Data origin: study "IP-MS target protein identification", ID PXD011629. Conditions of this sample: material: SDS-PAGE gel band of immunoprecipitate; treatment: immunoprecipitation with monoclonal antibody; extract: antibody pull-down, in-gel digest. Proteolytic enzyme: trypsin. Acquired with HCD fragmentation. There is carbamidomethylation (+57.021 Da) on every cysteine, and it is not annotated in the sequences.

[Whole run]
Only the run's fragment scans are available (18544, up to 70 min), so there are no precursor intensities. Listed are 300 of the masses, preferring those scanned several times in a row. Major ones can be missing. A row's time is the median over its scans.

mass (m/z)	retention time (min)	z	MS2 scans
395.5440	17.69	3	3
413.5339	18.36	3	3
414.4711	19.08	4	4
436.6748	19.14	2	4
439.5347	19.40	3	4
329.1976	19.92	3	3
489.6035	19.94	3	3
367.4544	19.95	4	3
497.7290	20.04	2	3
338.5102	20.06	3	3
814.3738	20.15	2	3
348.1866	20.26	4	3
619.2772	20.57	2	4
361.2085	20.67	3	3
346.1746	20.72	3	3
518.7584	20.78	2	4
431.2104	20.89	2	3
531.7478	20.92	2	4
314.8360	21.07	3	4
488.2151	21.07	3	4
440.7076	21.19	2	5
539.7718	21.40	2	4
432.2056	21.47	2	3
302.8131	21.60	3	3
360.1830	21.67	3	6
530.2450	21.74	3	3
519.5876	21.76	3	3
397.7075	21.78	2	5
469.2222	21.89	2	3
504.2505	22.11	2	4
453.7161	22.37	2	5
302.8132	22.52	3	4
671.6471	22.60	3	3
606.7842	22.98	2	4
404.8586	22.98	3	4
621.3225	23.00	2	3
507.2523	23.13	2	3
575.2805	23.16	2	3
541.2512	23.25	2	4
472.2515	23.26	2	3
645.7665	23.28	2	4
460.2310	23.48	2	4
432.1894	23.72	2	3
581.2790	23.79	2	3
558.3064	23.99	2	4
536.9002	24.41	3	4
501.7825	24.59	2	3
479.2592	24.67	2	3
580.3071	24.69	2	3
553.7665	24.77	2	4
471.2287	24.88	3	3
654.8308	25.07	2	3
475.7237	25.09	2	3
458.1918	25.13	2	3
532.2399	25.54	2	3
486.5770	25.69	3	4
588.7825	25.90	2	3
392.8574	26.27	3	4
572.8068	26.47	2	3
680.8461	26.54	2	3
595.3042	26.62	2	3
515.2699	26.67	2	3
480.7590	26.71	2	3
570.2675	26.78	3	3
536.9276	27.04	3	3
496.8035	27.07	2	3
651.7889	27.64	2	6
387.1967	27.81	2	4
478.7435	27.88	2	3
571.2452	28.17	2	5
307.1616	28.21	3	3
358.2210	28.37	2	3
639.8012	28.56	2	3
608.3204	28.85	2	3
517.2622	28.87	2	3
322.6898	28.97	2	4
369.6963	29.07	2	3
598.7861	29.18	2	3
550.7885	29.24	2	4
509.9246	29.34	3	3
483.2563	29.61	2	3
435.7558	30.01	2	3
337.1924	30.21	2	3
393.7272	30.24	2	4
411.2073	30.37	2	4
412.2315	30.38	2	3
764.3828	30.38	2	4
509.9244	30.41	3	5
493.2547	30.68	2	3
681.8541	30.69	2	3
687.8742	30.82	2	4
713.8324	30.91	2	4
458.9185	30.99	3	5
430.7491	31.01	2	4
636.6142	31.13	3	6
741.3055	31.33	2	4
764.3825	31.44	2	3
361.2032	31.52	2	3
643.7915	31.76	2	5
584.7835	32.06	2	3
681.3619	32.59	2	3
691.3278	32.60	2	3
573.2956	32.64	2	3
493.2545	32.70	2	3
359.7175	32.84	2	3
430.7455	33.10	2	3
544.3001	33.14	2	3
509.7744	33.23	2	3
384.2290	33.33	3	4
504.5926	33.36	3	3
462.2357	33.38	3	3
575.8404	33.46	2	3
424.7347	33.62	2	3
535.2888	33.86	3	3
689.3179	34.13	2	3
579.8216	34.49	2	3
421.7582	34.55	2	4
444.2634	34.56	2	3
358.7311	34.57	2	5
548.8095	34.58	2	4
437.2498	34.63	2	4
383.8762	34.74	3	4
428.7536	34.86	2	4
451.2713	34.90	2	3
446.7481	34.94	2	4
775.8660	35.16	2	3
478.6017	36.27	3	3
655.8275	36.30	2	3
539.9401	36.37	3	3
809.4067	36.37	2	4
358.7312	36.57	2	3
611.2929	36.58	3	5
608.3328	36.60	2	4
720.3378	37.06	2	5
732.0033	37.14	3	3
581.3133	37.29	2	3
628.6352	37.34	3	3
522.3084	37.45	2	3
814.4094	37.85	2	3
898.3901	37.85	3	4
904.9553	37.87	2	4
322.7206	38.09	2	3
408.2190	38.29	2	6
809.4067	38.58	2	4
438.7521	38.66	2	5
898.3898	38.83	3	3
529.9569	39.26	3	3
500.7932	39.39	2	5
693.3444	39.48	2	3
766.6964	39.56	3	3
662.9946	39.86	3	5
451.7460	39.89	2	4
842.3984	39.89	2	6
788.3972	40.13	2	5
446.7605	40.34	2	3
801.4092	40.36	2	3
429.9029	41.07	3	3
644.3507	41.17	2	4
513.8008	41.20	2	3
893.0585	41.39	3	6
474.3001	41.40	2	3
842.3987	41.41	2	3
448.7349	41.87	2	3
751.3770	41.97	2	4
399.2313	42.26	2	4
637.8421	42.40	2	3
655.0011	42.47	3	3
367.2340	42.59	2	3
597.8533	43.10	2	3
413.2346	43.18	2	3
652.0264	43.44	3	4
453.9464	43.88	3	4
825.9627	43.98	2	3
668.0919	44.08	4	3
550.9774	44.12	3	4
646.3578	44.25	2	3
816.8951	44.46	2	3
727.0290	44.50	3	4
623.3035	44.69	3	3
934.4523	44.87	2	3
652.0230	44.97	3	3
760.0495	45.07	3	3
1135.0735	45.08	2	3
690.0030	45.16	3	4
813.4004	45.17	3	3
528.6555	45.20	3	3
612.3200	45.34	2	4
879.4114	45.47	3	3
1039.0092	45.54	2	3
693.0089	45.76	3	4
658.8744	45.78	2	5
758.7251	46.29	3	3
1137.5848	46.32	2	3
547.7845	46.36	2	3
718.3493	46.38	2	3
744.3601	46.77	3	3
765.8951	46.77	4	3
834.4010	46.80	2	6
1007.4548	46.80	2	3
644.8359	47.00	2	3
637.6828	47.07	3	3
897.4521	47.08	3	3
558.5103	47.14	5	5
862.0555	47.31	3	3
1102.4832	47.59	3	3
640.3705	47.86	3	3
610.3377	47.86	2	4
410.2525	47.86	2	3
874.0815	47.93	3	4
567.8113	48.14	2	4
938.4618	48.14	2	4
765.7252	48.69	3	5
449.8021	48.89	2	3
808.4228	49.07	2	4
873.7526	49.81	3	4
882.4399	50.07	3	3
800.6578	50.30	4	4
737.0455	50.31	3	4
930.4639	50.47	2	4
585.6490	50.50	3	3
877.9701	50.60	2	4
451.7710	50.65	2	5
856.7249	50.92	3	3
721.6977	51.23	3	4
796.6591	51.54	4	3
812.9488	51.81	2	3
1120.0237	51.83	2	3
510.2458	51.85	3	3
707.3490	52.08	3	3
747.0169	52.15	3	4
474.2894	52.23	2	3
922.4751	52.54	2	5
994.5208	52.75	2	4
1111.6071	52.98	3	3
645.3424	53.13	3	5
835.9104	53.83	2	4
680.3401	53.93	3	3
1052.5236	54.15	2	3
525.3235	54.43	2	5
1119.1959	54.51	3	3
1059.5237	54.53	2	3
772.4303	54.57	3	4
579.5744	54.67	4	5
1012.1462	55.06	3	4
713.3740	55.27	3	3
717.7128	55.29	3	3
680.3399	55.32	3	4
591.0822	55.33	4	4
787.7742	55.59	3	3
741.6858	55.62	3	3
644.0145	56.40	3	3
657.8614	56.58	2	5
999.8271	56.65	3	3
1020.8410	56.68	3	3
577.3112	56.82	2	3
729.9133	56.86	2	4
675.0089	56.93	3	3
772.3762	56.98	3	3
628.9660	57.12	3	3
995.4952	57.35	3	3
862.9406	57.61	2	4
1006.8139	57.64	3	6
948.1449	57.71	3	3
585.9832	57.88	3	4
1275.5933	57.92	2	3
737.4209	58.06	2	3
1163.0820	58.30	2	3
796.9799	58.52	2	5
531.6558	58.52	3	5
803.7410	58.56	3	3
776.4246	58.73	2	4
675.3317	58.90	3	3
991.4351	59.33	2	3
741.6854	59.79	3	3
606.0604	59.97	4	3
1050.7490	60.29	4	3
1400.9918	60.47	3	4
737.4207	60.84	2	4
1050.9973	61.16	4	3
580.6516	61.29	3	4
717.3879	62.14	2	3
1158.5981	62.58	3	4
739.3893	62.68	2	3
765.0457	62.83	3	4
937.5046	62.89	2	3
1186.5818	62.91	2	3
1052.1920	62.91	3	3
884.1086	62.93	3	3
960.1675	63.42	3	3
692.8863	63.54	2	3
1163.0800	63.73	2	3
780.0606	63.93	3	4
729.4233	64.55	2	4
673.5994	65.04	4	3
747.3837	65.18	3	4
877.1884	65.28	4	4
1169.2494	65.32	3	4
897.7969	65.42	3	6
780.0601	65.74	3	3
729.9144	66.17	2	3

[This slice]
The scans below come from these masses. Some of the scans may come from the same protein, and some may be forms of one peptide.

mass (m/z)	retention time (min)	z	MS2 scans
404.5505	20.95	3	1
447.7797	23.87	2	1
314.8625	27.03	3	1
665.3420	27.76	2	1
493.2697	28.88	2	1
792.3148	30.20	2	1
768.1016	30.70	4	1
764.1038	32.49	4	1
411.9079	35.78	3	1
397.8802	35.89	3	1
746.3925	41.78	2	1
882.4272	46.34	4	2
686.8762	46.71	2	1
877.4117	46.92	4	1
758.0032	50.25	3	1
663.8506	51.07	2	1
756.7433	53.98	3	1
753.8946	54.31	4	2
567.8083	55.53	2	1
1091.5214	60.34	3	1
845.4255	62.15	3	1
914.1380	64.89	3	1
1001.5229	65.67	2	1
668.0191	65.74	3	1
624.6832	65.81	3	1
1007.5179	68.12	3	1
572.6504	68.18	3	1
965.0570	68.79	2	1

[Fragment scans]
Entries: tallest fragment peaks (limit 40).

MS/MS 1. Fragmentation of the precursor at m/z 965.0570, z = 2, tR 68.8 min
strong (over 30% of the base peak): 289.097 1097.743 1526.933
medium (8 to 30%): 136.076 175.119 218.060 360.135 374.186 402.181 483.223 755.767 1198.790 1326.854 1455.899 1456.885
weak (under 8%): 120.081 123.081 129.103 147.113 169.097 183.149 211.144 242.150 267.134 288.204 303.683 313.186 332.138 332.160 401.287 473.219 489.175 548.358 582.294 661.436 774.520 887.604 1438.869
ID: unassigned
Some peaks fit a peptide that may have been co-isolated: CGAIAEQTPILLLFLLR (2+), giving 175.119 is y1+, 218.060 is b2+, 288.204 is y2+, 289.097 is b3+, 401.287 is y3+, 402.181 is b4+, 473.219 is b5+, 548.358 is y4+, 661.436 is y5+, 774.520 is y6+, 887.604 is y7+, 1097.743 is y9+, 1198.790 is y10+, 1326.854 is y11+, 1455.899 is y12+, 1526.933 is y13+

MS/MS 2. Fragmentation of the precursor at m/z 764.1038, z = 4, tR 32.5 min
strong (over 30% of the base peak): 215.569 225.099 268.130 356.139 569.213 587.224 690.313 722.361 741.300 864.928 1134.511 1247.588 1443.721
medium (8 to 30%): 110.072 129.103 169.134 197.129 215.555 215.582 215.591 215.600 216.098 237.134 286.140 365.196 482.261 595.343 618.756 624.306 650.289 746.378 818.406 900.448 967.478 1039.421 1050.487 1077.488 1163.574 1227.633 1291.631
ID: SHMSGSPGPGGSNTAPSTPVIGGSDKPGMEEK
ID confidence: 90%
Fragment assignments: 110.072 is imm H, 129.103 is y1-H2O+, 169.134 is int(PV-CO), 197.129 is int(PV), 216.098 is int(NT), 225.099 is b2+, 268.130 is int(PST-H2O), 286.140 is int(PST), 356.139 is b3+, 482.261 is int(PSTPV), 569.213 is b6-H2O+, 587.224 is b6+, 595.343 is int(PSTPVI), 618.756 is b14-H2O++, 624.306 is y12++, 690.313 is y6+, 722.361 is y14++, 741.300 is b8+, 818.406 is y7+, 864.928 is y17++, 900.448 is y18++, 1039.421 is b12+, 1077.488 is y10+, 1134.511 is y11+, 1247.588 is y12+, 1443.721 is y14+

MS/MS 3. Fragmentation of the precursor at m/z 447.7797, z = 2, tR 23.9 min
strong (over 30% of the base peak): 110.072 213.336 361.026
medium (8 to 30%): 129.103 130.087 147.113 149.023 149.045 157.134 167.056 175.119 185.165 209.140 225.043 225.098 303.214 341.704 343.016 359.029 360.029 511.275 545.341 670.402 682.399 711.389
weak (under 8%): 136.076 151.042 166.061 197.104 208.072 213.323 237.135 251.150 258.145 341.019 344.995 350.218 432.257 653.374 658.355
ID: VLHLEKR
ID confidence: 98%
Fragment assignments: 110.072 is imm H, 175.119 is y1+, 185.165 is a2+, 303.214 is y2+, 341.704 is y5++, 350.218 is b3+, 432.257 is y3+, 545.341 is y4+, 682.399 is y5+

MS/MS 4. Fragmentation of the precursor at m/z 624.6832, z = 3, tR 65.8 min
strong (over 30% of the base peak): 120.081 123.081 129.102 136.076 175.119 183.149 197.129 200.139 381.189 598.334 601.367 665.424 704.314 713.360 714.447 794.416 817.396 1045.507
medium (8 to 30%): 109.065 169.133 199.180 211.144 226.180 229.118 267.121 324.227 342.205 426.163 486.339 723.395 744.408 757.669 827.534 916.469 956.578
ID: RSCQTALVEILDVIVR
ID confidence: 99%
Fragment assignments: 175.119 is y1+, 342.205 is int(LVE), 486.339 is y4+, 601.367 is y5+, 704.314 is b6+, 714.447 is y6+, 817.396 is b7+, 827.534 is y7+, 916.469 is b8+, 956.578 is y8+, 1045.507 is b9+

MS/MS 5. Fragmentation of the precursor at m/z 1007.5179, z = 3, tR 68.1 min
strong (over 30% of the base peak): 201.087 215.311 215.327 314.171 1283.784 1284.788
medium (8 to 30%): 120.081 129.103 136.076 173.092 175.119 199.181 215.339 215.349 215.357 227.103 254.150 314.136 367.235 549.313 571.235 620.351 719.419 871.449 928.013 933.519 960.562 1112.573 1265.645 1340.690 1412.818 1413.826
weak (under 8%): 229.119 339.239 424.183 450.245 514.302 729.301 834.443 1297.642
ID: AEIIPGVLFIDEVHM[+15.9949]LDIESFSFLNR
ID confidence: 90%
Fragment assignments: 120.081 is imm F, 173.092 is a2+, 175.119 is y1+, 201.087 is b2+, 254.150 is int(PGV), 314.171 is b3+, 367.235 is int(IPGV), 514.302 is int(PGVLF), 549.313 is y4+, 1112.573 is y9+, 1265.645 is y22-CH4SO++, 1297.642 is y22++, 1340.690 is y11+
Probable second peptide in the scan: ASPESQEPLIQLVQAFVR (2+), giving 620.351 is y5+, 719.419 is y6+, 729.301 is b7+, 960.562 is y8+, 1283.784 is y11+, 1412.818 is y12+

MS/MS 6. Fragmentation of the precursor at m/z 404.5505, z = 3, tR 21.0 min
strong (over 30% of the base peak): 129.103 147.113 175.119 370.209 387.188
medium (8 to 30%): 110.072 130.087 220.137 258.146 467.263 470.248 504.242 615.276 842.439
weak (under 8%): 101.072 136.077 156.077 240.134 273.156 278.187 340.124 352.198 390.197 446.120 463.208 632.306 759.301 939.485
ID: SGKPPLQNNEK
ID confidence: 99%
Fragment assignments: 101.072 is imm Q, 129.103 is y1-H2O+, 130.087 is y1-NH3+, 147.113 is y1+, 258.146 is y2-H2O+, 273.156 is b3+, 352.198 is b4-H2O+, 370.209 is b4+, 390.197 is y3+, 467.263 is b5+, 470.248 is y8++, 504.242 is y4+, 615.276 is y5-NH3+, 632.306 is y5+, 842.439 is y7+, 939.485 is y8+

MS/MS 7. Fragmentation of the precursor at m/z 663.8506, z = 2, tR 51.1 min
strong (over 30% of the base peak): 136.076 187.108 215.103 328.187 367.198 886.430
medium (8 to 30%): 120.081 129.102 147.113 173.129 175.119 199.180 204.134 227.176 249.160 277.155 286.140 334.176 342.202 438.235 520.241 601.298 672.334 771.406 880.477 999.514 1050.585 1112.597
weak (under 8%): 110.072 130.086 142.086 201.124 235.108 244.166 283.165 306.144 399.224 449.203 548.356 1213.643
ID: DVLLDVAYAYGK
ID confidence: 99%
Fragment assignments: 129.102 is y1-H2O+, 130.086 is y1-NH3+, 136.076 is imm Y, 147.113 is y1+, 187.108 is a2+, 199.180 is int(LL-CO), 204.134 is y2+, 215.103 is b2+, 227.176 is int(LL), 235.108 is int(AY), 286.140 is int(DVA), 306.144 is int(AYA), 328.187 is b3+, 334.176 is int(VAY), 342.202 is int(LLD), 367.198 is y3+, 399.224 is int(LDVA), 438.235 is y4+, 449.203 is int(DVAY), 601.298 is y5+, 672.334 is y6+, 771.406 is y7+, 886.430 is y8+, 999.514 is y9+, 1112.597 is y10+

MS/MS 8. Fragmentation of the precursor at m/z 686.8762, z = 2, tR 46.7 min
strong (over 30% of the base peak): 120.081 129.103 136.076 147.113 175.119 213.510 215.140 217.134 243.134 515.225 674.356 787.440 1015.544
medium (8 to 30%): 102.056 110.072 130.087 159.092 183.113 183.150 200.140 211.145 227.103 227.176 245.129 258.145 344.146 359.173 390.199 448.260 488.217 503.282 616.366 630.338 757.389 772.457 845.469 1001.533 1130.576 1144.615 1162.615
ID: LPFNEGVILNEK
ID confidence: 99%
Fragment assignments: 102.056 is imm E, 120.081 is imm F, 129.103 is y1-H2O+, 130.087 is y1-NH3+, 147.113 is y1+, 183.150 is a2+, 211.145 is b2+, 258.145 is y2-H2O+, 359.173 is int(PFN), 390.199 is y3+, 488.217 is int(PFNE), 503.282 is y4+, 616.366 is y5+, 630.338 is y11++, 757.389 is b7+, 772.457 is y7+, 1015.544 is y9+, 1162.615 is y10+

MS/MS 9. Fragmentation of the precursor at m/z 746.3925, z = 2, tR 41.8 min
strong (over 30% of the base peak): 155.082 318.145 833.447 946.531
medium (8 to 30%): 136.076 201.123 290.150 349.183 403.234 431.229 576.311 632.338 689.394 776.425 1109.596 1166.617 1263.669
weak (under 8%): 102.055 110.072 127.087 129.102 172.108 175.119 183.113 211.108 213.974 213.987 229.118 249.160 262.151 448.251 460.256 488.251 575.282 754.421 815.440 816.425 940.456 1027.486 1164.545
ID: unassigned

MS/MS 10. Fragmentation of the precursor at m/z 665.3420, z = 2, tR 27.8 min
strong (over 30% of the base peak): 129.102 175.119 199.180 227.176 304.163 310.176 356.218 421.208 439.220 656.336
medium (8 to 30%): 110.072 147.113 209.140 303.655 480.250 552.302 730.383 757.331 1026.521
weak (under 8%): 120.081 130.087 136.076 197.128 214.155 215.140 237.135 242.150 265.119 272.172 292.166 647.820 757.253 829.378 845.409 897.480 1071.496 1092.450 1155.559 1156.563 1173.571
ID: no peptide assigned

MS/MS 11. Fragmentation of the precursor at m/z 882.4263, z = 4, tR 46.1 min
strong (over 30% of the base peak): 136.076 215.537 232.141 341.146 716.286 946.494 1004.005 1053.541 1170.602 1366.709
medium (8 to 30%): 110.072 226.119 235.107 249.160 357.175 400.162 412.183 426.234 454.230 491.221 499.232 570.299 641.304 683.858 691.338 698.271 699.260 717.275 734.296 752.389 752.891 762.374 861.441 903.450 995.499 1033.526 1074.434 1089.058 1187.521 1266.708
ID: no peptide assigned

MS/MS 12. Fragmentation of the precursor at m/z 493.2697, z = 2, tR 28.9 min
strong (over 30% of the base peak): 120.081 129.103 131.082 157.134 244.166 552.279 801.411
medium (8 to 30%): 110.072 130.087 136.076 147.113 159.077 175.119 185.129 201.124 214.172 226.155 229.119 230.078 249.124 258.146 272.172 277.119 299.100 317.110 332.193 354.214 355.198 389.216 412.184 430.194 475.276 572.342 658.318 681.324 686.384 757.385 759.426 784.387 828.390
ID: ALDNSLQPK
ID confidence: 99%
Fragment assignments: 129.103 is y1-H2O+, 130.087 is y1-NH3+, 147.113 is y1+, 157.134 is a2+, 185.129 is b2+, 226.155 is y2-H2O+, 244.166 is y2+, 299.100 is int(DNS-H2O), 317.110 is int(DNS), 354.214 is y3-H2O+, 355.198 is y3-NH3+, 430.194 is int(LDNS), 572.342 is y5+, 686.384 is y6+, 784.387 is y7-NH3+, 801.411 is y7+

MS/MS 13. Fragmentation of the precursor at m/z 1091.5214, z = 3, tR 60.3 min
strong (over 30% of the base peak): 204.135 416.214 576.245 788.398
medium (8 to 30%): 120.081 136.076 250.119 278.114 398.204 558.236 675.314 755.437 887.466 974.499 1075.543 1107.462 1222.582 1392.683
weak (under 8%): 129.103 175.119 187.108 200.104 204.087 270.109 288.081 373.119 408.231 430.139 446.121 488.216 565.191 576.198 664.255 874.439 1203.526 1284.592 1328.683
ID: NYDGDVQSDILAQGFGSLGLM[+15.9949]TSVLVCPDGK
ID confidence: 90%
Fragment assignments: 120.081 is imm F, 129.103 is y1-H2O+, 136.076 is imm Y, 187.108 is y2-NH3+, 200.104 is int(AQ), 204.135 is y2+, 250.119 is a2+, 270.109 is int(PDG), 278.114 is b2+, 288.081 is int(DGD), 373.119 is int(CPD), 398.204 is y4-H2O+, 416.214 is y4+, 430.139 is int(CPDG), 558.236 is y5-H2O+, 565.191 is b5+, 576.245 is y5+, 664.255 is b6+, 675.314 is y6+, 788.398 is y7+, 887.466 is y8+, 974.499 is y9+, 1075.543 is y10+, 1107.462 is b10+, 1203.526 is b11-NH3+, 1222.582 is y11+, 1328.683 is y13-CH4SO+, 1392.683 is y13+

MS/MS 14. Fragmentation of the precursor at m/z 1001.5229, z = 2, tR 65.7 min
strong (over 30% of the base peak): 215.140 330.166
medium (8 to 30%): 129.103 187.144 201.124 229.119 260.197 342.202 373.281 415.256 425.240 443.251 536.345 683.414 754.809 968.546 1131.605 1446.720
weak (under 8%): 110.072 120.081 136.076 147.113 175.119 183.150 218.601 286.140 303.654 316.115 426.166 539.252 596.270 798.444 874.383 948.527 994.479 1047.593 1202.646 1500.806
ID: TLDLIDEAYGLDFYILK
ID confidence: 99%
Fragment assignments: 120.081 is imm F, 129.103 is y1-H2O+, 136.076 is imm Y, 147.113 is y1+, 187.144 is a2+, 201.124 is int(LD-CO), 215.140 is b2+, 229.119 is int(LD), 260.197 is y2+, 286.140 is int(GLD), 316.115 is int(DEA), 330.166 is b3+, 342.202 is int(LDL), 373.281 is y3+, 415.256 is a4+, 425.240 is b4-H2O+, 426.166 is int(DFY), 443.251 is b4+, 536.345 is y4+, 539.252 is int(LDFY), 683.414 is y5+, 798.444 is y6+, 968.546 is y8+, 1131.605 is y9+, 1202.646 is y10+, 1446.720 is y12+

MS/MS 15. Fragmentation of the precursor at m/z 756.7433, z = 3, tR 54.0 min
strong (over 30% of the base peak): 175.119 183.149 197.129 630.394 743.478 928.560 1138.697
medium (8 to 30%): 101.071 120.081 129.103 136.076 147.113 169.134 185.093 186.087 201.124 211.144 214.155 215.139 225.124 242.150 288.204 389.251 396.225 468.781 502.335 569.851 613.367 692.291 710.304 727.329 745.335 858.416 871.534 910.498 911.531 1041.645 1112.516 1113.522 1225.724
ID: QLEN[+0.9840]GTTLGQSPLGQIQLTIR
ID confidence: 90%
Fragment assignments: 101.071 is a1+, 175.119 is y1+, 183.149 is int(PL-CO), 185.093 is int(SP), 186.087 is int(GQ), 197.129 is int(TL-H2O), 211.144 is int(PL), 214.155 is a2+, 215.139 is int(TL), 225.124 is b2-NH3+, 242.150 is b2+, 288.204 is y2+, 389.251 is y3+, 396.225 is int(PLGQ), 502.335 is y4+, 569.851 is y10++, 613.367 is y11++, 630.394 is y5+, 727.329 is b7-H2O+, 743.478 is y6+, 745.335 is b7+, 858.416 is b8+, 871.534 is y7+, 911.531 is y8-NH3+, 928.560 is y8+, 1041.645 is y9+, 1112.516 is b11-H2O+, 1113.522 is b11-H2O+ M+1, 1138.697 is y10+, 1225.724 is y11+

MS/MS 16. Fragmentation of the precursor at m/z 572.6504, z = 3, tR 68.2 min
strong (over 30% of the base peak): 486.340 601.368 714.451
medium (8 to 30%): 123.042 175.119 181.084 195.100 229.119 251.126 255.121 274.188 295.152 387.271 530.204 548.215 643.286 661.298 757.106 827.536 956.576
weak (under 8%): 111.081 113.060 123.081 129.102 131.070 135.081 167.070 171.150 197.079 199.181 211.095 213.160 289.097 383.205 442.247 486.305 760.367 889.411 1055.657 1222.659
Compared with scan 4, this peptide measures about 156.10 Da lighter. The peaks in common include that scan's y1+, y4+, y5+, y6+, y7+ and y8+. Moved by the same mass: scan 4's b6+ to 548.215 (b5+ here), b7+ to 661.298 (b6+ here), b8+ to 760.367 (b7+ here), b9+ to 889.411 (b8+ here).
ID: SCQTALVEILDVIVR
ID confidence: 99%
Fragment assignments: 175.119 is y1+, 213.160 is int(LV), 229.119 is int(VE), 274.188 is y2+, 289.097 is int(CQ), 387.271 is y3+, 486.340 is y4+, 530.204 is b5-H2O+, 548.215 is b5+, 601.368 is y5+, 643.286 is b6-H2O+, 661.298 is b6+, 714.451 is y6+, 760.367 is b7+, 827.536 is y7+, 889.411 is b8+, 956.576 is y8+, 1055.657 is y9+

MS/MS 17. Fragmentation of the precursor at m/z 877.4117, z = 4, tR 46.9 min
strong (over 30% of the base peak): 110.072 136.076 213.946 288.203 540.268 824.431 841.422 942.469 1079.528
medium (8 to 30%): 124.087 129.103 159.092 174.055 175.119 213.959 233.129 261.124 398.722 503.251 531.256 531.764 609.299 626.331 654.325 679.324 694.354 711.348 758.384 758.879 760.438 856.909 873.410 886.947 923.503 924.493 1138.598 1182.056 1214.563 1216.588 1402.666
ID: none found

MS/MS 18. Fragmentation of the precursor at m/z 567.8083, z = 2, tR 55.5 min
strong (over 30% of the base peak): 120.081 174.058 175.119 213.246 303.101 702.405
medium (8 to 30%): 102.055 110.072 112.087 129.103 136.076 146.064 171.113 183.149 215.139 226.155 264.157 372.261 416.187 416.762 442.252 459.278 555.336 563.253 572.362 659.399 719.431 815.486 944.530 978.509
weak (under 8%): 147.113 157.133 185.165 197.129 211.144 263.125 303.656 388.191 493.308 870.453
ID: [+42.0106]-MELFLAGRR
ID confidence: 99%
Fragment assignments: 102.055 is imm E, 112.087 is imm R-NH3, 120.081 is imm F, 146.064 is a1+, 174.058 is b1+, 175.119 is y1+, 303.101 is b2+, 388.191 is a3+, 416.187 is b3+, 416.762 is y7++, 442.252 is y4-NH3+, 459.278 is y4+, 555.336 is y5-NH3+, 563.253 is b4+, 572.362 is y5+, 702.405 is y6-NH3+, 719.431 is y6+, 815.486 is y7-NH3+, 944.530 is y8-NH3+

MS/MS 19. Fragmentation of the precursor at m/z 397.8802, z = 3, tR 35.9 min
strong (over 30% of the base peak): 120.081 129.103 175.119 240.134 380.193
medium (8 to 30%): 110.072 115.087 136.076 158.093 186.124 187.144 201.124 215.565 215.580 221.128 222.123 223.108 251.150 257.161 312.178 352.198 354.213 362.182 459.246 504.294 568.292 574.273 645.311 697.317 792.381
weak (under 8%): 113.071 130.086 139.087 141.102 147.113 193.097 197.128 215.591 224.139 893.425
ID: GKITFADFHR
ID confidence: 99%
Fragment assignments: 110.072 is imm H, 120.081 is imm F, 141.102 is b3-H2O++, 158.093 is y1-NH3+, 175.119 is y1+, 186.124 is b2+, 312.178 is y2+, 459.246 is y3+, 574.273 is y4+, 645.311 is y5+, 792.381 is y6+, 893.425 is y7+

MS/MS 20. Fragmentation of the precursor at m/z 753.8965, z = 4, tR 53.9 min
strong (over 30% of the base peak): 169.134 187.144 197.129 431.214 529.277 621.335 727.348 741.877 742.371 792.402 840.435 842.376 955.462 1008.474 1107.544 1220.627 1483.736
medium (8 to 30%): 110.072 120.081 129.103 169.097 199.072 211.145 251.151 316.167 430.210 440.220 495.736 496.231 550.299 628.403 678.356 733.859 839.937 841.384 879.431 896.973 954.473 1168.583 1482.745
ID: none found

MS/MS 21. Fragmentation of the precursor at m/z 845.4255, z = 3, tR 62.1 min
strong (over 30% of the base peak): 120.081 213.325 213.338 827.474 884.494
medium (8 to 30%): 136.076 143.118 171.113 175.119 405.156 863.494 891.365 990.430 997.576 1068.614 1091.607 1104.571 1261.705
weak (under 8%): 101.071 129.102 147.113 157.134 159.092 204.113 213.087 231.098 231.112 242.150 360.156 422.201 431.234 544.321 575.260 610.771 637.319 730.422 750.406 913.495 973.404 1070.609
ID: W[+31.9898]WVADSNVFTEVAIGPSVLNAAR
ID confidence: 45%
Not ruled out: WW[+31.9898]VADSNVFTEVAIGPSVLNAAR, probability 45%
The site of the modification is ambiguous.
Fragment assignments (best match): 120.081 is imm F, 143.118 is int(VA-CO), 159.092 is imm W, 171.113 is int(VA), 175.119 is y1+, 213.087 is int(TE-H2O), 231.098 is int(TE), 242.150 is int(AIG), 405.156 is b2+, 431.234 is y4+, 544.321 is y5+, 575.260 is b4+, 730.422 is y7+, 827.474 is y8+, 884.494 is y9+, 891.365 is b7+, 973.404 is b8-NH3+, 990.430 is b8+, 997.576 is y10+, 1068.614 is y11+

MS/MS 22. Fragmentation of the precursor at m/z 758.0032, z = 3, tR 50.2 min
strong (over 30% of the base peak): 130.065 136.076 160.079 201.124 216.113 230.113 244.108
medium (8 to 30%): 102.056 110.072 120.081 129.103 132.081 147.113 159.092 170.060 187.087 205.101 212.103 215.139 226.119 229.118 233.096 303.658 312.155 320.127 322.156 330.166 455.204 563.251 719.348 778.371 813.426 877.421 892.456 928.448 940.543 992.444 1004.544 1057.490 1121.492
ID: GWTQWYDLTEDGTRPQAM[+15.9949]T
ID confidence: 90%
Fragment assignments: 102.056 is y1-H2O+, 136.076 is imm Y, 159.092 is imm W, 216.113 is a2+, 244.108 is b2+, 312.155 is int(DLT-H2O), 320.127 is y3-H2O+, 330.166 is int(DLT), 455.204 is b4-H2O+, 563.251 is y5+, 719.348 is y6+, 813.426 is y8-CH4SO+, 877.421 is y8+, 928.448 is y9-CH4SO+, 992.444 is y9+, 1057.490 is y10-CH4SO+, 1121.492 is y10+

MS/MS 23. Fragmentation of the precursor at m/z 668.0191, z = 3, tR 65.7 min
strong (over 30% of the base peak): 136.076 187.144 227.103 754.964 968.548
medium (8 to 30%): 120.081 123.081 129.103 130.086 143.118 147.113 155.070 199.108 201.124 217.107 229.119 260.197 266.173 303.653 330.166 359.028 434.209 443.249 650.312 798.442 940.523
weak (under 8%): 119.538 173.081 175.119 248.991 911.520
The same neutral mass as scan 14, at another charge and at about the same time. Recurring here: scan 14's b3+, b4+, y1+, y2+, y6+ and y8+.
ID: TLDLIDEAYGLDFYILK
ID confidence: 99%
Fragment assignments: 120.081 is imm F, 129.103 is y1-H2O+, 130.086 is y1-NH3+, 136.076 is imm Y, 147.113 is y1+, 187.144 is y3++, 201.124 is int(LD-CO), 229.119 is int(LD), 260.197 is y2+, 330.166 is b3+, 443.249 is b4+, 798.442 is y6+, 911.520 is y7+, 968.548 is y8+

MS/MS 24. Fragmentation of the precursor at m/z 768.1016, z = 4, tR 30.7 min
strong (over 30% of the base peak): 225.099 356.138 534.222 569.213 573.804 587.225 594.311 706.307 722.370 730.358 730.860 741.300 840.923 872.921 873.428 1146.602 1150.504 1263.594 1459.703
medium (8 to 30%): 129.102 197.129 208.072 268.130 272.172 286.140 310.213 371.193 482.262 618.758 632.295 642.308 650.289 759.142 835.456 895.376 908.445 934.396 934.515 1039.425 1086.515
Compared with scan 2, the neutral mass is about 15.99 Da heavier. The peaks in common include scan 2's b2+, b3+, b6+, b8+ and b12+. Shifted by that mass, divided by the ion's charge: that scan's y6+ to 706.307, y11+ to 1150.504, y12+ to 1263.594, y12++ to 632.295, y14+ to 1459.703.
ID: SHMSGSPGPGGSNTAPSTPVIGGSDKPGM[+15.9949]EEK
ID confidence: 90%
Fragment assignments: 129.102 is y1-H2O+, 197.129 is int(PV), 225.099 is b2+, 268.130 is int(PST-H2O), 286.140 is int(PST), 310.213 is int(PVI), 356.138 is b3+, 482.262 is int(PSTPV), 534.222 is y4-H2O+, 569.213 is b6-H2O+, 587.225 is b6+, 618.758 is b14-H2O++, 632.295 is y12++, 642.308 is y6-CH4SO+, 706.307 is y6+, 730.358 is y14++, 730.860 is y14++ M+1, 741.300 is b8+, 840.923 is y17-CH4SO++, 872.921 is y17++, 873.428 is y17++ M+1, 895.376 is b10+, 908.445 is y18++, 934.396 is b11-H2O+, 1039.425 is b12+, 1150.504 is y11+, 1263.594 is y12+, 1459.703 is y14+

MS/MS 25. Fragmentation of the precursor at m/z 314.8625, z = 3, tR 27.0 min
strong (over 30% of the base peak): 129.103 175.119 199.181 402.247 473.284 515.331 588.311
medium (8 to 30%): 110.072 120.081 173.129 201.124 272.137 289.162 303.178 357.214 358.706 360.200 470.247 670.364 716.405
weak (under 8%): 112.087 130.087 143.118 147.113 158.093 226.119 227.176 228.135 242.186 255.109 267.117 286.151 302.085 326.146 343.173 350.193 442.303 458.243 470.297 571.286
ID: ILKDIANR
ID confidence: 99%
Fragment assignments: 112.087 is imm R-NH3, 158.093 is y1-NH3+, 175.119 is y1+, 199.181 is a2+, 227.176 is b2+, 242.186 is int(LK), 272.137 is y2-NH3+, 289.162 is y2+, 343.173 is y3-NH3+, 350.193 is y6-NH3++, 357.214 is int(LKD), 358.706 is y6++, 360.200 is y3+, 442.303 is a4+, 470.297 is b4+, 473.284 is y4+, 571.286 is y5-NH3+, 588.311 is y5+, 716.405 is y6+

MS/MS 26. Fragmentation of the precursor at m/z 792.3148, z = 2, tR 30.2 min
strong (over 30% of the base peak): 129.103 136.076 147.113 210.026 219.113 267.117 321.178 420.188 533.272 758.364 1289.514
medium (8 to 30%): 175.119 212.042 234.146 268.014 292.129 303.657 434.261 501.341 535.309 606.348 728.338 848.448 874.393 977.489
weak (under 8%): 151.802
ID: unknown

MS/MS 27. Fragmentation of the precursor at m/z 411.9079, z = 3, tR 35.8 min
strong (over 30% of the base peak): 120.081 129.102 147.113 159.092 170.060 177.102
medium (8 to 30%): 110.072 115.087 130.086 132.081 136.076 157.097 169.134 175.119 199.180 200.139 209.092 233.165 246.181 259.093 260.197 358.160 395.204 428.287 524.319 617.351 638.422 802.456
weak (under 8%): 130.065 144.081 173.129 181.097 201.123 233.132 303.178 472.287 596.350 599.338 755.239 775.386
ID: WPRPASPPVVK
ID confidence: 90%
Fragment assignments: 129.102 is y1-H2O+, 130.086 is y1-NH3+, 147.113 is y1+, 159.092 is imm W, 173.129 is y3++, 246.181 is y2+, 524.319 is y10++, 775.386 is b7-NH3+

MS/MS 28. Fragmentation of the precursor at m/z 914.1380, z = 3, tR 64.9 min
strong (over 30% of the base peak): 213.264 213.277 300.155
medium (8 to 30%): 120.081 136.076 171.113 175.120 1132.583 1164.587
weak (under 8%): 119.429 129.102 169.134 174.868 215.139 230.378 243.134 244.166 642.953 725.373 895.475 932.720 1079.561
ID: LGELPSWILM[+15.9949]RDFSPSGIFGAFQR
ID confidence: 90%
Fragment assignments: 120.081 is imm F, 171.113 is b2+, 175.120 is y1+, 300.155 is b3+, 725.373 is y6+, 895.475 is y8+, 1079.561 is y10+, 1132.583 is y20-CH4SO++, 1164.587 is y20++

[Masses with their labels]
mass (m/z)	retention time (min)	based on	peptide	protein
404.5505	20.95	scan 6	SGKPPLQNNEK	ABCD3
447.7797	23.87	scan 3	VLHLEKR	ESYT2
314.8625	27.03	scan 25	ILKDIANR	IARS2
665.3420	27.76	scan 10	not assigned	-
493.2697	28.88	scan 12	ALDNSLQPK	TSEN54
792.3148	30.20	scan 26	not assigned	-
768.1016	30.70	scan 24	SHMSGSPGPGGSNTAPSTPVIGGSDKPGM[+15.9949]EEK	ESYT2
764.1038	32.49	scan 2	SHMSGSPGPGGSNTAPSTPVIGGSDKPGMEEK	ESYT2
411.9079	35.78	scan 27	WPRPASPPVVK	SGPP1
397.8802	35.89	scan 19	GKITFADFHR	LPCAT1
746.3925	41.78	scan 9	not assigned	-
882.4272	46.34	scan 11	not assigned	-
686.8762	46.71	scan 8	LPFNEGVILNEK	ABCB10
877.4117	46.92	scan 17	not assigned	-
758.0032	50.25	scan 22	GWTQWYDLTEDGTRPQAM[+15.9949]T	ESYT2
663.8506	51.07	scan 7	DVLLDVAYAYGK	TBRG4
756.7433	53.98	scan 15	QLEN[+0.9840]GTTLGQSPLGQIQLTIR	ESYT2
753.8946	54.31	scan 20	not assigned	-
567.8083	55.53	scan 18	[+42.0106]-MELFLAGRR	DCXR
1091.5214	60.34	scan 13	NYDGDVQSDILAQGFGSLGLM[+15.9949]TSVLVCPDGK	IDH2
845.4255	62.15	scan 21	W[+31.9898]WVADSNVFTEVAIGPSVLNAAR (site uncertain)	IARS2
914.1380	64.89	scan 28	LGELPSWILM[+15.9949]RDFSPSGIFGAFQR	ATP5MF
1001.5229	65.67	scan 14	TLDLIDEAYGLDFYILK	MRPL28
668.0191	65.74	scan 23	TLDLIDEAYGLDFYILK	MRPL28
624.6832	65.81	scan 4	RSCQTALVEILDVIVR	IARS2
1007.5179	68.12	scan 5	AEIIPGVLFIDEVHM[+15.9949]LDIESFSFLNR	RUVBL2
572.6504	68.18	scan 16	SCQTALVEILDVIVR	IARS2
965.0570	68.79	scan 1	not assigned	-

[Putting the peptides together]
- Scans 2, 3, 15, 22 and 24: 4 peptides of Extended synaptotagmin-2 (ESYT2, A0FGR8, Homo sapiens). These scans cover residues 654-660, 688-719, 775-795 and 903-921 of its 921 residues.
- Scans 4, 16, 21 and 25: 4 peptides of Isoleucine--tRNA ligase, mitochondrial (IARS2, Q9NSE4, Homo sapiens). These scans cover residues 131-138, 698-720 and 817-832 of its 1012 residues.